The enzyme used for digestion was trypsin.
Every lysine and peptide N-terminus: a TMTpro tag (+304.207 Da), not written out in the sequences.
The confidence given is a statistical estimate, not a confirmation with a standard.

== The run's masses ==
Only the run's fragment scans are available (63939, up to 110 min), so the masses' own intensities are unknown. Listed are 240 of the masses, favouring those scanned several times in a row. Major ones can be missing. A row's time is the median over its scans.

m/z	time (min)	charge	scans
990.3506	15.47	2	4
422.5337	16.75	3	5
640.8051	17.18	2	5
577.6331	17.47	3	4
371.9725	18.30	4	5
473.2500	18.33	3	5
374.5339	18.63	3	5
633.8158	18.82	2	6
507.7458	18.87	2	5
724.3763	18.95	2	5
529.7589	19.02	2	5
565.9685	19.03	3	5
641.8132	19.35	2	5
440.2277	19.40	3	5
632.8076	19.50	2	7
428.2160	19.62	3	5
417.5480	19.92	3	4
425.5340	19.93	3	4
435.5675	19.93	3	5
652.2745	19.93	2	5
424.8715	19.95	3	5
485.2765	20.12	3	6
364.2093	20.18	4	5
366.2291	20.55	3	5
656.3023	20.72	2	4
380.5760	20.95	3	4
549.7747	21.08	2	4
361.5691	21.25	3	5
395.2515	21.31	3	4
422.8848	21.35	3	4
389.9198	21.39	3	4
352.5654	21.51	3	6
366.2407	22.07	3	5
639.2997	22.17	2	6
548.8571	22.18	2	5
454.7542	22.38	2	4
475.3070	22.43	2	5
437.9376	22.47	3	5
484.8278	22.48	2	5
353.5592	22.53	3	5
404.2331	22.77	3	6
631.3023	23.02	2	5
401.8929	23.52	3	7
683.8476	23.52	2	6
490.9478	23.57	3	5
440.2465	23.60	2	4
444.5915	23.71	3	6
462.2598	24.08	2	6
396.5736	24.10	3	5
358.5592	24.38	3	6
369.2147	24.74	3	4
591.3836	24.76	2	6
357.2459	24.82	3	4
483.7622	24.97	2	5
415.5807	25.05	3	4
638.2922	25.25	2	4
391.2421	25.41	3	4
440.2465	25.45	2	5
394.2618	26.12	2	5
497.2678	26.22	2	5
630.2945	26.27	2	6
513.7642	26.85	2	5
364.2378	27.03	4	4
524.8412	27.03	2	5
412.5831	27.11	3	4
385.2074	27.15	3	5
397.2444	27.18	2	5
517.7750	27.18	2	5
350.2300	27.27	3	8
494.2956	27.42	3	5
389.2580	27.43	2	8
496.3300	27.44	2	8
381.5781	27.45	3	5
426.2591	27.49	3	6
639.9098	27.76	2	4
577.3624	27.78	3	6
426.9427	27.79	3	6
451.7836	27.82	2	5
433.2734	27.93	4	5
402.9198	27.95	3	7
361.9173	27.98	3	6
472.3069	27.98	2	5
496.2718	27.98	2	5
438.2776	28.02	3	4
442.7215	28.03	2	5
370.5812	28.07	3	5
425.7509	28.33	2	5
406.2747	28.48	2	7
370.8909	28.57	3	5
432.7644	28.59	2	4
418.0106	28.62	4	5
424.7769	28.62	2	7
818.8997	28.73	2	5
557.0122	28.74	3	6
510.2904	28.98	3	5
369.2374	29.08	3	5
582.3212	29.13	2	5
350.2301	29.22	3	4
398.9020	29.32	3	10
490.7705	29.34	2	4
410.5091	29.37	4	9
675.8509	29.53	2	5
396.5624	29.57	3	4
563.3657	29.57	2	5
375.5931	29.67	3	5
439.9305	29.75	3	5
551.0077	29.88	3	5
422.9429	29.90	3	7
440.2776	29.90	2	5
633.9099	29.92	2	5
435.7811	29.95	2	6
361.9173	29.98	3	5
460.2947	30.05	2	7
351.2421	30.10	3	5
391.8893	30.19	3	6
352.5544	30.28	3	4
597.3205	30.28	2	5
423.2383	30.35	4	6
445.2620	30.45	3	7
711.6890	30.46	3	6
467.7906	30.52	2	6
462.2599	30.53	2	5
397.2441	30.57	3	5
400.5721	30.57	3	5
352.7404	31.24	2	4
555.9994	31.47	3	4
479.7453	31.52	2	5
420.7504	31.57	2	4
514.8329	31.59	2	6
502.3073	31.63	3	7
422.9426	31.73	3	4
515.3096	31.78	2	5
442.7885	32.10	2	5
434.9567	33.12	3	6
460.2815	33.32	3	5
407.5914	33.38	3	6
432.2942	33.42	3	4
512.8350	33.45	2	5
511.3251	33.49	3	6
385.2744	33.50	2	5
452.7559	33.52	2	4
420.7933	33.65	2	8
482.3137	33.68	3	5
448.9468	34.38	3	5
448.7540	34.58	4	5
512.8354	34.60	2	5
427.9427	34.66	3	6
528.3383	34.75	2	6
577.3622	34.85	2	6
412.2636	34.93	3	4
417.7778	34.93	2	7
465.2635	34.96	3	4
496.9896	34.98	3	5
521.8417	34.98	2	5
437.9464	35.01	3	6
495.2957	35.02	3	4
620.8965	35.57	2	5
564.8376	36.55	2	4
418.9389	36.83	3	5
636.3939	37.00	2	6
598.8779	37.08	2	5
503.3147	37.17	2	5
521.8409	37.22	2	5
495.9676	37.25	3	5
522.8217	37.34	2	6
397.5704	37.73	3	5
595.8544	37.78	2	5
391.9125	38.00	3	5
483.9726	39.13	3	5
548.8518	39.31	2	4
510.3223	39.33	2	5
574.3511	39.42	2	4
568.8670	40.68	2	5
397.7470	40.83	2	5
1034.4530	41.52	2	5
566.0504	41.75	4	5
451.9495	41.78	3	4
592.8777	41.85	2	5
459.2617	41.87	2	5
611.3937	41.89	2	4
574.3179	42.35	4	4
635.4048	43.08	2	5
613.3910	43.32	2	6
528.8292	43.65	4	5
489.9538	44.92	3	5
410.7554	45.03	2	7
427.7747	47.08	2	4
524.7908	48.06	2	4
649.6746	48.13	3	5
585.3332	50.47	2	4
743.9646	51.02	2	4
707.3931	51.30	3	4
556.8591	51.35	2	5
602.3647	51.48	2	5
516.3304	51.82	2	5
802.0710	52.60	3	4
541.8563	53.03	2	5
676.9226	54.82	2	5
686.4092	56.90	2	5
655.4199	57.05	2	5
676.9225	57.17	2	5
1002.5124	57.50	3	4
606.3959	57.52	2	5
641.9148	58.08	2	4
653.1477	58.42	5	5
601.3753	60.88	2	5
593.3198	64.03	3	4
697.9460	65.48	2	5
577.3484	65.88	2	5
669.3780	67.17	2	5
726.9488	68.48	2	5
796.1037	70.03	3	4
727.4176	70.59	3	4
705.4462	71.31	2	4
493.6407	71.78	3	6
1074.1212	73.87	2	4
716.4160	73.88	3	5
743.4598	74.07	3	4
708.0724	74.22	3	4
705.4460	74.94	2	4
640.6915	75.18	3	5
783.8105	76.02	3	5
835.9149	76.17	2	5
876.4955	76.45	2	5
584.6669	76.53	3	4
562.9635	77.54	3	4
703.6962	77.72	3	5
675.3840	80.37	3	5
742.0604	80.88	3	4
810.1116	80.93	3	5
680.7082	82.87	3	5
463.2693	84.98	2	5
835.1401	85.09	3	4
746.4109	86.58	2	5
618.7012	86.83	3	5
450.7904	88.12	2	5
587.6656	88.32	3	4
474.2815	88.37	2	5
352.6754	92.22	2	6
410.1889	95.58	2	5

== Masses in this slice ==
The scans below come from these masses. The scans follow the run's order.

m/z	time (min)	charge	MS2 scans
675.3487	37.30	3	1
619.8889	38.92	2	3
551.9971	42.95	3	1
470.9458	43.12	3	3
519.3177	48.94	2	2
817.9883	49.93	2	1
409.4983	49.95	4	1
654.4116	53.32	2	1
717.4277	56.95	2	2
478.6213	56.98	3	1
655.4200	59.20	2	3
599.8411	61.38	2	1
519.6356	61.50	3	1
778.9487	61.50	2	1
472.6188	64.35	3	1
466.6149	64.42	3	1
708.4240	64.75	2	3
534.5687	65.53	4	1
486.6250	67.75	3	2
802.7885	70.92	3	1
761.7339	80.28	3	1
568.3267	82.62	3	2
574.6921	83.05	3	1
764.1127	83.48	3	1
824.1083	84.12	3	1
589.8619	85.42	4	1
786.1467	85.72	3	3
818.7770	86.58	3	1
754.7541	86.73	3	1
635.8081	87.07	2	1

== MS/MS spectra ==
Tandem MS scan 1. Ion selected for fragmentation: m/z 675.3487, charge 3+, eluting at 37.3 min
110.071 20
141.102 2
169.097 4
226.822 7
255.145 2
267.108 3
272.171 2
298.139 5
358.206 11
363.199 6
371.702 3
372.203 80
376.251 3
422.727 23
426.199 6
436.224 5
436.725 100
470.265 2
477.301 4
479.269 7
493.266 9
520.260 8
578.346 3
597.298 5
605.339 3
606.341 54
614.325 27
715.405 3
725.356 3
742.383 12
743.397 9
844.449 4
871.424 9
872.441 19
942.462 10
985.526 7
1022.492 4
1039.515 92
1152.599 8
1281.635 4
Match: ATEHEIPAEQPGTSPR [0.99]
Peak annotations:
110.071,imm(H)
141.102,internal PA-CO
169.097,internal PA
255.145,y2-NH3
267.108,internal EH
272.171,y2
298.139,internal PAE
363.199,b4-H2O^2
372.203,b4^2
376.251,b1
426.199,internal PAEQ
436.725,b5^2
477.301,b2
493.266,b6^2
520.260,y10^2
578.346,a3
597.298,y6-NH3
606.341,b3
614.325,y6
715.405,a4
725.356,y7-NH3
742.383,y7
743.397,b4
844.449,a5
871.424,y8
872.441,b5
942.462,y9
985.526,b6
1022.492,y10-NH3
1039.515,y10
1152.599,y11
1281.635,y12

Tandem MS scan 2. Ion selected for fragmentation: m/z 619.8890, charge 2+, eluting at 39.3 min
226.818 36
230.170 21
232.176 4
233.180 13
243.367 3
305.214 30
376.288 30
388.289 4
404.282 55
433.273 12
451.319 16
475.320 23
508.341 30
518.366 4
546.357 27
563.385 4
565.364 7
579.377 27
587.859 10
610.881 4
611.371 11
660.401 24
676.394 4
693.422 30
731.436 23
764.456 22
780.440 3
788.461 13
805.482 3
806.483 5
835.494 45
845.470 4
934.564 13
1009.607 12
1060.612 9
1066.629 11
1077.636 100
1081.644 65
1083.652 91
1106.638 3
Match: VAANAGK [0.99]
Peak annotations:
305.214,tag ion
376.288,a1
404.282,b1
451.319,y1
475.320,b2
508.341,y2
518.366,a3
546.357,b3
579.377,y3
610.881,prec-H2O^2
611.371,prec-NH3^2
660.401,b4
676.394,y4-NH3
693.422,y4
731.436,b5
764.456,y5
788.461,b6
835.494,y6

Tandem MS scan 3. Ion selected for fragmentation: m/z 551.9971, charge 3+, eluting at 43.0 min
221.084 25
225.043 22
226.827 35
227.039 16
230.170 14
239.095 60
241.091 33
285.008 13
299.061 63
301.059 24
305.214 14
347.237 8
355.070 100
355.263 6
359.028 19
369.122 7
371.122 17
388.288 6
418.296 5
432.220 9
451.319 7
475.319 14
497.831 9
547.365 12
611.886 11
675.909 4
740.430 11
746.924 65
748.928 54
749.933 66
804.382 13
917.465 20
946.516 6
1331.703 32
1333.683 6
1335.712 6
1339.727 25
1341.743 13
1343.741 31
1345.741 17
Match: KLGSVEQER [0.90]
Peak annotations:
305.214,tag ion
432.220,y3
497.831,b4^2
547.365,b5^2
611.886,b6^2
675.909,b7^2
740.430,b8^2
804.382,y7
917.465,y8

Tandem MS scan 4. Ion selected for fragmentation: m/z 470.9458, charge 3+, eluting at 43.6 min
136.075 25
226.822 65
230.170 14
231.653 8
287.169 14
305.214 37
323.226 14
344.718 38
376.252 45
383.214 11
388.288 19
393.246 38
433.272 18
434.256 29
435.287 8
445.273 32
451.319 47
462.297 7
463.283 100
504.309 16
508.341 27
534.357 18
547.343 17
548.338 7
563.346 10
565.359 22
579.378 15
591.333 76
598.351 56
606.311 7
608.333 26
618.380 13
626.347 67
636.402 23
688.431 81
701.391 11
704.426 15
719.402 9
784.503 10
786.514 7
Match: ASYPPGT(-h2o)K [0.90]
Peak annotations:
136.075,imm(Y)
305.214,tag ion
344.718,y4^2
376.252,b1
393.246,y5^2
435.287,a2
445.273,b2-H2O
451.319,y1
463.283,b2
534.357,y2
598.351,a3
608.333,b3-H2O
626.347,b3
688.431,y4

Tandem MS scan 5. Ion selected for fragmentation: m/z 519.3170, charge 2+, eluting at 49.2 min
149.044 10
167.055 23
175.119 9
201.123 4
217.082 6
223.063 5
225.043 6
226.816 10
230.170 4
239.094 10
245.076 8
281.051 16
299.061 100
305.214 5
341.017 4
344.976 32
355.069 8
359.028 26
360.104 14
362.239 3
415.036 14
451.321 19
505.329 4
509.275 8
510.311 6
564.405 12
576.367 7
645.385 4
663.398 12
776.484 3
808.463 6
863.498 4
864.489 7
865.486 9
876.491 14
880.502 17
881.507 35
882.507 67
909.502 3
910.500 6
Match: SLASLSR [0.70]
Peak annotations:
175.119,y1
305.214,tag ion
505.329,b2
510.311,prec-H2O^2
576.367,b3
645.385,b4-H2O
663.398,b4
776.484,b5

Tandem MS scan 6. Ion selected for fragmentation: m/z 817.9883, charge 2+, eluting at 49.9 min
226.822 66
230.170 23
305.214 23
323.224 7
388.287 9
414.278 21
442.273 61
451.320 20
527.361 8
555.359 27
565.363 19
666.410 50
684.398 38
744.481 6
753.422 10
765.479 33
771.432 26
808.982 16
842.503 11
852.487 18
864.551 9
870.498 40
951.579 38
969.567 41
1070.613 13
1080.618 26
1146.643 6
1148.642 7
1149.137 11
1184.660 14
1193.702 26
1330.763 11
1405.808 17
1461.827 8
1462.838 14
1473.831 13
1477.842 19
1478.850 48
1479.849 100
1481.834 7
Match: HLESVVTNK [0.99]
Peak annotations:
305.214,tag ion
414.278,a1
442.273,b1
451.320,y1
527.361,a2
555.359,b2
565.363,y2
666.410,y3
684.398,b3
753.422,b4-H2O
765.479,y4
771.432,b4
808.982,prec-H2O^2
842.503,a5
852.487,b5-H2O
864.551,y5
870.498,b5
951.579,y6
969.567,b6
1070.613,b7
1080.618,y7
1184.660,b8
1193.702,y8

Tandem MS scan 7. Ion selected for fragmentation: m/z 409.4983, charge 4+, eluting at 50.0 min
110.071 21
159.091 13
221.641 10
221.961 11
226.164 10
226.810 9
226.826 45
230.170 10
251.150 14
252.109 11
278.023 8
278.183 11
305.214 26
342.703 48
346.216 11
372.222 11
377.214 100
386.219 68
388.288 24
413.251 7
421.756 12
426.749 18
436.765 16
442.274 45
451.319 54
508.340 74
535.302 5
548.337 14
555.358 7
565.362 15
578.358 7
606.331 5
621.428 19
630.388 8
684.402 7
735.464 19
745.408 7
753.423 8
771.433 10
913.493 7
The same neutral mass as scan 6, in a different charge state and at about the same time. The peaks in common include that scan's b1, b2, b3, b4, y1 and y2.
Match: HLESVVTNK [0.99]
Peak annotations:
110.071,imm(H)
221.641,b1^2
226.164,y1^2
278.183,b2^2
305.214,tag ion
342.703,b3^2
377.214,b4-H2O^2
386.219,b4^2
426.749,b5-H2O^2
442.274,b1
451.319,y1
548.337,y2-NH3
555.358,b2
565.362,y2
684.402,b3
753.423,b4-H2O
771.433,b4

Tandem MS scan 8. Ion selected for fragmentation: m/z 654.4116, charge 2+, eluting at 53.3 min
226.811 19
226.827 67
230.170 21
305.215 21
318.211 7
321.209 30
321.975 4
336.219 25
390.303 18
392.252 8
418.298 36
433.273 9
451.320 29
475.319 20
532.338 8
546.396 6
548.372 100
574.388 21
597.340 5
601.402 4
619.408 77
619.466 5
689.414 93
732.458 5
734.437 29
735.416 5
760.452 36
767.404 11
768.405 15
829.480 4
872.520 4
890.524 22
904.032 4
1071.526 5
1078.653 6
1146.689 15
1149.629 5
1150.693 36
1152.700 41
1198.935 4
Match: IGVN(deam)APK [0.99]
Peak annotations:
305.215,tag ion
390.303,a1
418.298,b1
451.320,y1
475.319,b2
546.396,a3
548.372,y2
574.388,b3
601.402,y3-H2O
619.408,y3
689.414,b4
732.458,a5
734.437,y4
760.452,b5
890.524,y6

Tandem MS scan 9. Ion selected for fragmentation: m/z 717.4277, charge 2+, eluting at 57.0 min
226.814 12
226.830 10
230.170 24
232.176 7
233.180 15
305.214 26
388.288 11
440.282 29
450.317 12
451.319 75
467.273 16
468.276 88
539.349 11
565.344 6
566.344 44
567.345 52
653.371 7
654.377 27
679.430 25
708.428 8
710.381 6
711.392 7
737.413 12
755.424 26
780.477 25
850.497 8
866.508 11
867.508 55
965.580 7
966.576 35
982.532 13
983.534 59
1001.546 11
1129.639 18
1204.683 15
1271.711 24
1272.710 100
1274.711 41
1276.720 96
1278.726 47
Match: YVSTLDK [0.99]
Peak annotations:
305.214,tag ion
440.282,a1
451.319,y1
468.276,b1
539.349,a2
566.344,y2
567.345,b2
654.377,b3
679.430,y3
708.428,prec-H2O^2
737.413,b4-H2O
755.424,b4
780.477,y4
850.497,b5-H2O
867.508,y5
966.576,y6
983.534,b6

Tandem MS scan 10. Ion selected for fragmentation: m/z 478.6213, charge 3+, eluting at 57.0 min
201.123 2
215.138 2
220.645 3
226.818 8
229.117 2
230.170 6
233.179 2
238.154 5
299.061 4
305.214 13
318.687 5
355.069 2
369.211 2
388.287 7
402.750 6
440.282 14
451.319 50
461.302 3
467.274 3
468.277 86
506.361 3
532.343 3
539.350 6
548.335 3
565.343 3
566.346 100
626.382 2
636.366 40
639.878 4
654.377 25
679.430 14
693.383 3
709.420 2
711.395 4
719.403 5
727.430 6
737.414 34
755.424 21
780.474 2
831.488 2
Same neutral mass as scan 9, at another charge and at about the same time. The peaks in common include that scan's b1, b3, b4, y1, y2, y3 and y4.
Match: YVSTLDK [0.95]
Peak annotations:
201.123,internal LD-CO
215.138,internal TL
229.117,internal LD
305.214,tag ion
440.282,a1
451.319,y1
468.277,b1
539.350,a2
548.335,y2-H2O
566.346,y2
626.382,a3
636.366,b3-H2O
654.377,b3
679.430,y3
727.430,a4
737.414,b4-H2O
755.424,b4
780.474,y4

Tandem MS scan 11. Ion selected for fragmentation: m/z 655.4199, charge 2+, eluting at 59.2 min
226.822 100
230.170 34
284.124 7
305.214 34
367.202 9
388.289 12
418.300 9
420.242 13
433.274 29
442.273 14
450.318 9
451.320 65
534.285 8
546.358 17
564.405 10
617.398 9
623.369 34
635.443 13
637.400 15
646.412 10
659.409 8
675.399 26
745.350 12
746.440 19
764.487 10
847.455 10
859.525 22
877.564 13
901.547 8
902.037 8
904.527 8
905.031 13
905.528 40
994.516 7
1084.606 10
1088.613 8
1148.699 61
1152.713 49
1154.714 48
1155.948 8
Match: AAVEALK [0.35]
Peak annotations:
305.214,tag ion
451.320,y1
546.358,b3
564.405,y2
635.443,y3
646.412,prec-H2O^2
675.399,b4
746.440,b5
764.487,y4
859.525,b6

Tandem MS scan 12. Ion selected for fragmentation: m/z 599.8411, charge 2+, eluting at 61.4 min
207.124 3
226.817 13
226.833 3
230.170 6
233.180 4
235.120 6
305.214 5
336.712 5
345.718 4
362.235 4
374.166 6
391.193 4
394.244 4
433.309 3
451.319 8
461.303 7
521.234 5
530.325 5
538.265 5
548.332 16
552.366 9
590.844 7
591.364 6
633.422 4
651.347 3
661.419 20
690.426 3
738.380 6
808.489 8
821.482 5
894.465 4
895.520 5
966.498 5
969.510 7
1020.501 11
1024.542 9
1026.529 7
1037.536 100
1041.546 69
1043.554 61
Match: GVSIFSER [0.99]
Peak annotations:
305.214,tag ion
362.235,b1
374.166,y3-NH3
391.193,y3
433.309,a2
461.303,b2
521.234,y4-NH3
530.325,b3-H2O
538.265,y4
548.332,b3
633.422,a4
651.347,y5
661.419,b4
738.380,y6
808.489,b5
895.520,b6

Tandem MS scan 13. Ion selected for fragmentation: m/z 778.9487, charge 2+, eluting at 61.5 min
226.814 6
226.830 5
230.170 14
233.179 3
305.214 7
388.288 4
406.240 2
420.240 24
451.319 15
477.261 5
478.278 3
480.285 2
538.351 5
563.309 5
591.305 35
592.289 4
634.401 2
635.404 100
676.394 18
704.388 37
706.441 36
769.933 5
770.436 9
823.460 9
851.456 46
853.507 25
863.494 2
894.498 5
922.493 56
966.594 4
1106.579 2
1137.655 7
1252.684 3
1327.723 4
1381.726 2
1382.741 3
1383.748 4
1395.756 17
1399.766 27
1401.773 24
Match: DGNIFAPSK [0.99]
Peak annotations:
305.214,tag ion
420.240,b1
451.319,y1
477.261,b2
538.351,y2
563.309,a3
591.305,b3
635.404,y3
676.394,a4
704.388,b4
706.441,y4
770.436,prec-NH3^2
823.460,a5
851.456,b5
853.507,y5
894.498,a6
922.493,b6
966.594,y6
1106.579,b8
1137.655,y8

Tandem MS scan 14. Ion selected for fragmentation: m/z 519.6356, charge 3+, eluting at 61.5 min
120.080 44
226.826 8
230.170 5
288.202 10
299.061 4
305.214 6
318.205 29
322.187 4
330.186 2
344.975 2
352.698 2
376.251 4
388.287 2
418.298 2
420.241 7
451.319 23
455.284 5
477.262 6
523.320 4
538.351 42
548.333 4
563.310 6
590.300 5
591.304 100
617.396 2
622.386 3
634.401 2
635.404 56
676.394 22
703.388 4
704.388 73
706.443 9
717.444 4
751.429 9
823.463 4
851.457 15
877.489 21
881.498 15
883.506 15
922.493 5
Same neutral mass as scan 13, at another charge and at about the same time. Shared peaks include that scan's b3, b4, b5, b6, y1, y2, y3 and y4.
Match: DGNIFAPSK [0.99]
Peak annotations:
120.080,imm(F)
305.214,tag ion
318.205,y3^2
420.241,b1
451.319,y1
477.262,b2
538.351,y2
563.310,a3
591.304,b3
617.396,y3-H2O
635.404,y3
676.394,a4
704.388,b4
706.443,y4
823.463,a5
851.457,b5
922.493,b6

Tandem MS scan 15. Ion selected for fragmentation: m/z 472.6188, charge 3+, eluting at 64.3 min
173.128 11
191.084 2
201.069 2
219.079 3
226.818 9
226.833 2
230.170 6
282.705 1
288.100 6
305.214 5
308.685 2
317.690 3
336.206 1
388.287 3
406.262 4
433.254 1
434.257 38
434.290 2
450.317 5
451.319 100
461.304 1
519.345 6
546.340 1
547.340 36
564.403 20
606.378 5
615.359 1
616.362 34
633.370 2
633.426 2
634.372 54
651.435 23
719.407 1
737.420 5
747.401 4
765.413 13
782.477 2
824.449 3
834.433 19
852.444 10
Match: EISMSIK [0.99]
Peak annotations:
191.084,internal SM-CO
201.069,internal SM-H2O
219.079,internal SM
282.705,y2^2
305.214,tag ion
406.262,a1
434.257,b1
434.290,y1-NH3
451.319,y1
519.345,a2
547.340,b2
564.403,y2
606.378,a3
616.362,b3-H2O
633.426,y3-H2O
634.372,b3
651.435,y3
737.420,a4
747.401,b4-H2O
765.413,b4
782.477,y4
824.449,a5
834.433,b5-H2O
852.444,b5

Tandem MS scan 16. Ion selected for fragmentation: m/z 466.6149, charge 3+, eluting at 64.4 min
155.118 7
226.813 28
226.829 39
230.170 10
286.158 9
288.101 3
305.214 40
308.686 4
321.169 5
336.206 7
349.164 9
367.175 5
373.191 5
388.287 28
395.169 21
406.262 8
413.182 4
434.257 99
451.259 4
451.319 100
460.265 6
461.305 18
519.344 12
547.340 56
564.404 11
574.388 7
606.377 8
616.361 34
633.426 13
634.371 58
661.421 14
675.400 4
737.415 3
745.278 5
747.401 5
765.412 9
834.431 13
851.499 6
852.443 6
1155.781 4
Match: no peptide assigned

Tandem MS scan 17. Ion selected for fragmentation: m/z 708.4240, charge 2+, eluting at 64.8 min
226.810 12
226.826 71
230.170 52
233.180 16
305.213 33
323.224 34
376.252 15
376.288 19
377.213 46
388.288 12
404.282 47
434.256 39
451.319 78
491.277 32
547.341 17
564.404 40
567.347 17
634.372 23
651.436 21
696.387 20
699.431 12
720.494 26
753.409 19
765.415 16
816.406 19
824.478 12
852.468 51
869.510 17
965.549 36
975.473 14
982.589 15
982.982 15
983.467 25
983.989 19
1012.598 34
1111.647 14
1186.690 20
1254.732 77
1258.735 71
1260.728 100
The same neutral mass as scan 15, at another charge and at about the same time. Recurring here: scan 15's b1, b2, b3, b4, y1, y2 and y3.
Match: EISMSIK [0.99]
Peak annotations:
305.213,tag ion
434.256,b1
451.319,y1
547.341,b2
564.404,y2
634.372,b3
651.436,y3
765.415,b4
869.510,y5
982.589,y6
Probable second peptide in the scan: VYEGVLK/2 at m/z 708.44, with b2 567.347, b3 696.387, y4 720.494, b4 753.409, y6 1012.598

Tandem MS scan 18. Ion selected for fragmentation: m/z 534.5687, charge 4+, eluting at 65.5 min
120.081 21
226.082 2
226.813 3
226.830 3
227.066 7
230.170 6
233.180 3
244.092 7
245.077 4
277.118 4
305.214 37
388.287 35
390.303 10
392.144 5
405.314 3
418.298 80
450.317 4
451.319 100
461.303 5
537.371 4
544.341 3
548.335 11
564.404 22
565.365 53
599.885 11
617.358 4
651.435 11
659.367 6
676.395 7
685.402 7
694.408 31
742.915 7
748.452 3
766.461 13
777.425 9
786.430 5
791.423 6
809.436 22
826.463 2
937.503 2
Match: LFEDQKDSIK [0.99]
Peak annotations:
120.081,imm(F)
227.066,internal ED-H2O
244.092,internal DQ
245.077,internal ED
277.118,internal FE
305.214,tag ion
390.303,a1
392.144,internal FED
418.298,b1
451.319,y1
537.371,a2
548.335,internal KD
564.404,y2
565.365,b2
599.885,y5^2
651.435,y3
676.395,b3-H2O
685.402,b6^2
694.408,b3
742.915,b7^2
748.452,y4-H2O
766.461,y4
777.425,b8-H2O^2
786.430,b8^2
791.423,b4-H2O
809.436,b4

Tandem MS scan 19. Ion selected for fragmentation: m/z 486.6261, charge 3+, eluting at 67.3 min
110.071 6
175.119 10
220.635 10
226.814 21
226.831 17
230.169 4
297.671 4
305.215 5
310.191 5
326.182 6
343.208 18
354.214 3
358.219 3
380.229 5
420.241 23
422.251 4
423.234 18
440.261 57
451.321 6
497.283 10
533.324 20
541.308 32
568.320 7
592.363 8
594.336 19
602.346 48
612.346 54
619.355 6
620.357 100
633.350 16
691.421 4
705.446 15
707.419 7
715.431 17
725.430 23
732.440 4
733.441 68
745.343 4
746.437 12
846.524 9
Match: DLSIIATPPAR [0.99]
Peak annotations:
175.119,y1
220.635,y4^2
297.671,y6-H2O^2
305.215,tag ion
326.182,y3-NH3
343.208,y3
354.214,y7-H2O^2
420.241,b1
422.251,y4-H2O
423.234,y4-NH3
440.261,y4
533.324,b2
541.308,y5
592.363,a3
594.336,y6-H2O
602.346,b3-H2O
612.346,y6
620.357,b3
705.446,a4
707.419,y7-H2O
715.431,b4-H2O
725.430,y7
733.441,b4
846.524,b5

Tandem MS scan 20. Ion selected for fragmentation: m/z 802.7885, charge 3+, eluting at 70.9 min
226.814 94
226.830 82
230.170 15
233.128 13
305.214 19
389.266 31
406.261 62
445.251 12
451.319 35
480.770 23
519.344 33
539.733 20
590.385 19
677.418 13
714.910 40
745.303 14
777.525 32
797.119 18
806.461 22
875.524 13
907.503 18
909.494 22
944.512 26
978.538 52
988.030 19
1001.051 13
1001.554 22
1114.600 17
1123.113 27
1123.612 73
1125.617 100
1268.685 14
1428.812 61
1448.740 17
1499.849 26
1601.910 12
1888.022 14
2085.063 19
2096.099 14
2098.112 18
Match: TIASETAPYYLDAVRK [0.65] or TLASETAPYYLDAVRK [0.35]
These differ only by I and L, which have the same mass.
Peak annotations (best match):
305.214,tag ion
389.266,y4^2
406.261,b1
451.319,y1
519.344,b2
590.385,b3
677.418,b4
714.910,y9^2
777.525,y4
797.119,prec-NH3^3
806.461,b5
875.524,y5-NH3
907.503,b6
944.512,y14^2
978.538,b7
1001.051,y15^2
1001.554,y15^2+i
1428.812,y9
1499.849,y10
1888.022,y14

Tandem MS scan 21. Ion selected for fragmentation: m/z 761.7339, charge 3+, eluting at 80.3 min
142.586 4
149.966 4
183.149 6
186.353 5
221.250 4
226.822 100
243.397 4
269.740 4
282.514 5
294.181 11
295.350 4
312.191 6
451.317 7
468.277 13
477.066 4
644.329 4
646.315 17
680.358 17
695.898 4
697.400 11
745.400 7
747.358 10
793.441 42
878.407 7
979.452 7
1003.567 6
Match: YPDLPITVTTMTPTGSER [0.90]
Peak annotations:
294.181,internal PIT-H2O
312.191,internal PIT
468.277,b1
646.315,y6
680.358,b3
747.358,y7
793.441,b4
878.407,y8
979.452,y9

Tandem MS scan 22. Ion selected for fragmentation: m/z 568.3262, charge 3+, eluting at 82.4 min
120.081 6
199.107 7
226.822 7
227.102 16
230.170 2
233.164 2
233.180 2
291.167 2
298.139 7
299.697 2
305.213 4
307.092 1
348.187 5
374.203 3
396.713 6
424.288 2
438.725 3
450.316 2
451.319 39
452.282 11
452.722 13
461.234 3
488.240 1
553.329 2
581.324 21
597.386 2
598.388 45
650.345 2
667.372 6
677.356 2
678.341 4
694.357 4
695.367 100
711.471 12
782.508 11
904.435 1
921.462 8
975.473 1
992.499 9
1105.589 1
Match: FENPEALFK [0.99]
Peak annotations:
120.081,imm(F)
199.107,internal PE-CO
227.102,internal PE
298.139,internal PEA
299.697,y2^2
305.213,tag ion
424.288,a1
451.319,y1
452.282,b1
553.329,a2
581.324,b2
598.388,y2
667.372,a3
677.356,b3-H2O
678.341,b3-NH3
695.367,b3
711.471,y3
782.508,y4
904.435,b5-NH3
921.462,b5
975.473,b6-NH3
992.499,b6
1105.589,b7

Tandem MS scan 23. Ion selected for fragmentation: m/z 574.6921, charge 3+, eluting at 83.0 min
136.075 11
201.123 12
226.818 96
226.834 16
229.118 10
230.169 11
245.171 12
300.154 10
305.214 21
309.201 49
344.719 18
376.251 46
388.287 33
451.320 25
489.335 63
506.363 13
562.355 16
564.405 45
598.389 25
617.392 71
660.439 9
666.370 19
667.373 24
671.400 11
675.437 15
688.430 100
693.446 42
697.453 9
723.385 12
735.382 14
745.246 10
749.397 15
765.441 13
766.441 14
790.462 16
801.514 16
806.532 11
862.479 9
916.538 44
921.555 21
Match: AIQAIDIEKL [0.99]
Peak annotations:
201.123,internal ID-CO
229.118,internal ID
300.154,internal AID
305.214,tag ion
376.251,b1
489.335,b2
562.355,internal EK
564.405,y2
617.392,b3
660.439,a4
671.400,b4-NH3
675.437,y3-H2O
688.430,b4
693.446,y3
790.462,internal DIEK
801.514,b5
806.532,y4
916.538,b6
921.555,y5

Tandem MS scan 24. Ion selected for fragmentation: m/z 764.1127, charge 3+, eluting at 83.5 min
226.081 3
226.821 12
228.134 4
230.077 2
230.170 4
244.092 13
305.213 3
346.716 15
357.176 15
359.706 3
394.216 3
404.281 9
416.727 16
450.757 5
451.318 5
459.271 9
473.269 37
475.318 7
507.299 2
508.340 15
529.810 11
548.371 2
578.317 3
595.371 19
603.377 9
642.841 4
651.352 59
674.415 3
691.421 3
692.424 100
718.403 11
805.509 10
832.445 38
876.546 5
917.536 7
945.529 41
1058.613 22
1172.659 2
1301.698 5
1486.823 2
Match: VAQDNIINELALPSGK [0.99]
Peak annotations:
228.134,internal NI
230.077,internal DN
244.092,internal QD
305.213,tag ion
346.716,y4^2
357.176,internal INE
404.281,b1
451.318,y1
475.318,b2
508.340,y2
595.371,y3
603.377,b3
674.415,y4-H2O
692.424,y4
718.403,b4
805.509,y5
832.445,b5
876.546,y6
917.536,a6
945.529,b6
1058.613,b7
1172.659,b8
1301.698,b9

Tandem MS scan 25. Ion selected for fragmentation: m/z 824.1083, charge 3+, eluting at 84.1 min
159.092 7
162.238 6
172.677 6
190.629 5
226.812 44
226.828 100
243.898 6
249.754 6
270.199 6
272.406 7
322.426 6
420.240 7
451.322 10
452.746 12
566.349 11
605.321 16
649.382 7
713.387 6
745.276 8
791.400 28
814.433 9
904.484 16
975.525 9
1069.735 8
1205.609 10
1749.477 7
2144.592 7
Match: DGQWIATEPLAGLTM(ox)DK [0.99]
Peak annotations:
159.092,imm(W)
420.240,b1
451.322,y1
566.349,y2
605.321,b3
649.382,y3-CH4SO
713.387,y3
791.400,b4
814.433,y4
904.484,b5
975.525,b6
1205.609,b8

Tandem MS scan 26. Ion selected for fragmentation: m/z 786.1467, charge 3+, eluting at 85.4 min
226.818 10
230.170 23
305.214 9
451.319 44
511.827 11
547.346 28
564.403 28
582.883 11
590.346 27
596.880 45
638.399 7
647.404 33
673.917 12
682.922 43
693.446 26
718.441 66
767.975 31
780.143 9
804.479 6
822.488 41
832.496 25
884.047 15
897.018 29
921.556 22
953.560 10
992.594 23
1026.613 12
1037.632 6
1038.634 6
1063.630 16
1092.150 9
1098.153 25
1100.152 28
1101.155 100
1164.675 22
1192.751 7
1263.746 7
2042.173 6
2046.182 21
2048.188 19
Match: GIDKAVTAAVEELK [0.99]
Peak annotations:
305.214,tag ion
451.319,y1
511.827,b4^2
547.346,b5^2
564.403,y2
590.346,b3
596.880,b6^2
638.399,b7-H2O^2
647.404,b7^2
673.917,b8-H2O^2
682.922,b8^2
693.446,y3
718.441,b9^2
767.975,b10^2
780.143,prec-H2O^3
804.479,y4-H2O
822.488,y4
832.496,b11^2
884.047,y11^2
897.018,b12^2
921.556,y5
953.560,b13^2
992.594,y6
1063.630,y7
1164.675,y8
1192.751,b6
1263.746,y9

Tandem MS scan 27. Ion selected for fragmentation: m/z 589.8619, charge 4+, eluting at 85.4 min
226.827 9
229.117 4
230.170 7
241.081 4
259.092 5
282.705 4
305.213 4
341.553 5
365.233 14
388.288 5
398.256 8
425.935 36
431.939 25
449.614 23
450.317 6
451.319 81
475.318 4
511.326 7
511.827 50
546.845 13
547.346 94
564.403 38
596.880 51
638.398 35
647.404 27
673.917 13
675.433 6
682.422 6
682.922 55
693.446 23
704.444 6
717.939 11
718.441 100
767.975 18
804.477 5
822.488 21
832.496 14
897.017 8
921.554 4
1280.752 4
The same neutral mass as scan 26, in a different charge state and at about the same time. The peaks in common include scan 26's b10^2, b11^2, b12^2, y1, y2, y3, y4 and y5.
Match: GIDKAVTAAVEELK [0.99]
Peak annotations:
229.117,internal ID
241.081,internal EE-H2O
259.092,internal EE
282.705,y2^2
305.213,tag ion
451.319,y1
475.318,b2
511.827,b4^2
547.346,b5^2
564.403,y2
596.880,b6^2
638.398,b7-H2O^2
647.404,b7^2
673.917,b8-H2O^2
675.433,y3-H2O
682.922,b8^2
693.446,y3
718.441,b9^2
767.975,b10^2
804.477,y4-H2O
822.488,y4
832.496,b11^2
897.017,b12^2
921.554,y5

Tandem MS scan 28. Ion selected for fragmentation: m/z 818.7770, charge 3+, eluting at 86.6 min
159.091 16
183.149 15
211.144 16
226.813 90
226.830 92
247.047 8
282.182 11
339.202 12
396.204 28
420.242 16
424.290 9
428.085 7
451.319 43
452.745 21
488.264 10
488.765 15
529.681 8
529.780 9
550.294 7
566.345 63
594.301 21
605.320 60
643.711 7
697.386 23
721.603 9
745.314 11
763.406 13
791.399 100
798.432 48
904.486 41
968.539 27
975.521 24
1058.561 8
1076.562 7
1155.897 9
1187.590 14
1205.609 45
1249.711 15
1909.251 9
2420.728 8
Compared with scan 25, the neutral mass is about 15.99 Da lighter. The peaks in common include that scan's b1, b3, b4, b5, b6, b8, y1 and y2. Moved by the same mass: scan 25's y3 to 697.386, y4 to 798.432.
Match: DGQWIATEPLAGLTMDK [0.99]
Peak annotations:
159.091,imm(W)
183.149,internal PL-CO
211.144,internal PL
282.182,internal PLA
339.202,internal PLAG
420.242,b1
451.319,y1
566.345,y2
605.320,b3
697.386,y3
763.406,a4
791.399,b4
798.432,y4
904.486,b5
968.539,y6
975.521,b6
1058.561,b7-H2O
1076.562,b7
1187.590,b8-H2O
1205.609,b8
1249.711,y9

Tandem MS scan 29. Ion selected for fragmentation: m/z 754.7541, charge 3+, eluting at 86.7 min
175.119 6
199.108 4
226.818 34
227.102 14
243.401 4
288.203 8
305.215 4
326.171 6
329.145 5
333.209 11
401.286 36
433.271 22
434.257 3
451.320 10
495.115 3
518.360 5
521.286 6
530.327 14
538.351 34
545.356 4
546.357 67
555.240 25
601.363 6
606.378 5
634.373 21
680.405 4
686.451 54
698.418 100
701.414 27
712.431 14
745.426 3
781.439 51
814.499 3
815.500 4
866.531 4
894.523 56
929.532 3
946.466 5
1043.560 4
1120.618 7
Match: ESLFLPEVNDLYSK [0.99]
Peak annotations:
305.215,tag ion
326.171,internal PEV
329.145,internal VND
434.257,b1
451.320,y1
521.286,b2
538.351,y2
555.240,internal PEVND
606.378,a3
634.373,b3
701.414,y3
781.439,b4
814.499,y4
866.531,a5
894.523,b5
929.532,y5
1043.560,y6
1120.618,b7

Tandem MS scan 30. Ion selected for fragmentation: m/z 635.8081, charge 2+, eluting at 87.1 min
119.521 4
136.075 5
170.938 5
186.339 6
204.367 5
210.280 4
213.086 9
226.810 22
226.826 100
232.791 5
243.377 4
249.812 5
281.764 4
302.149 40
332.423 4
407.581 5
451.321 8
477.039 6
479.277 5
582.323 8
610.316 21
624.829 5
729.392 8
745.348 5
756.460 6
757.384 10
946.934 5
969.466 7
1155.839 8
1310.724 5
Match: SSMFPDPW [0.95]
Peak annotations:
302.149,y2
479.277,b2
582.323,a3
610.316,b3
729.392,a4
757.384,b4
969.466,b6

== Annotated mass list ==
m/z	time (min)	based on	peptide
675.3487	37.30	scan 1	ATEHEIPAEQPGTSPR
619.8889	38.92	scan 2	VAANAGK
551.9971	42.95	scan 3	KLGSVEQER
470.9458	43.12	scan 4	ASYPPGT(-h2o)K
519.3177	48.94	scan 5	SLASLSR (uncertain)
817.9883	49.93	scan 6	HLESVVTNK
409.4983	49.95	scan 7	HLESVVTNK
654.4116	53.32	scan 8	IGVN(deam)APK
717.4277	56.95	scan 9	YVSTLDK
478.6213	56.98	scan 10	YVSTLDK
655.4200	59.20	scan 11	AAVEALK (only a guess)
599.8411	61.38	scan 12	GVSIFSER
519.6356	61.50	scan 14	DGNIFAPSK
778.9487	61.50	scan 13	DGNIFAPSK
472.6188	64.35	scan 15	EISMSIK
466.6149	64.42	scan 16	not assigned
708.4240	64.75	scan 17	EISMSIK
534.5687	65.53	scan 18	LFEDQKDSIK
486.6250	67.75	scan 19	DLSIIATPPAR
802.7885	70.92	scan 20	TIASETAPYYLDAVRK (I or L uncertain)
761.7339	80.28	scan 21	YPDLPITVTTMTPTGSER
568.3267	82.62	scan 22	FENPEALFK
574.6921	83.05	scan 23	AIQAIDIEKL
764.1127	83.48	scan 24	VAQDNIINELALPSGK
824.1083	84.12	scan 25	DGQWIATEPLAGLTM(ox)DK
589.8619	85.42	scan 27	GIDKAVTAAVEELK
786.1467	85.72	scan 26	GIDKAVTAAVEELK
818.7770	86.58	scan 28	DGQWIATEPLAGLTMDK
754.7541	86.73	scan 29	ESLFLPEVNDLYSK
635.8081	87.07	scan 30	SSMFPDPW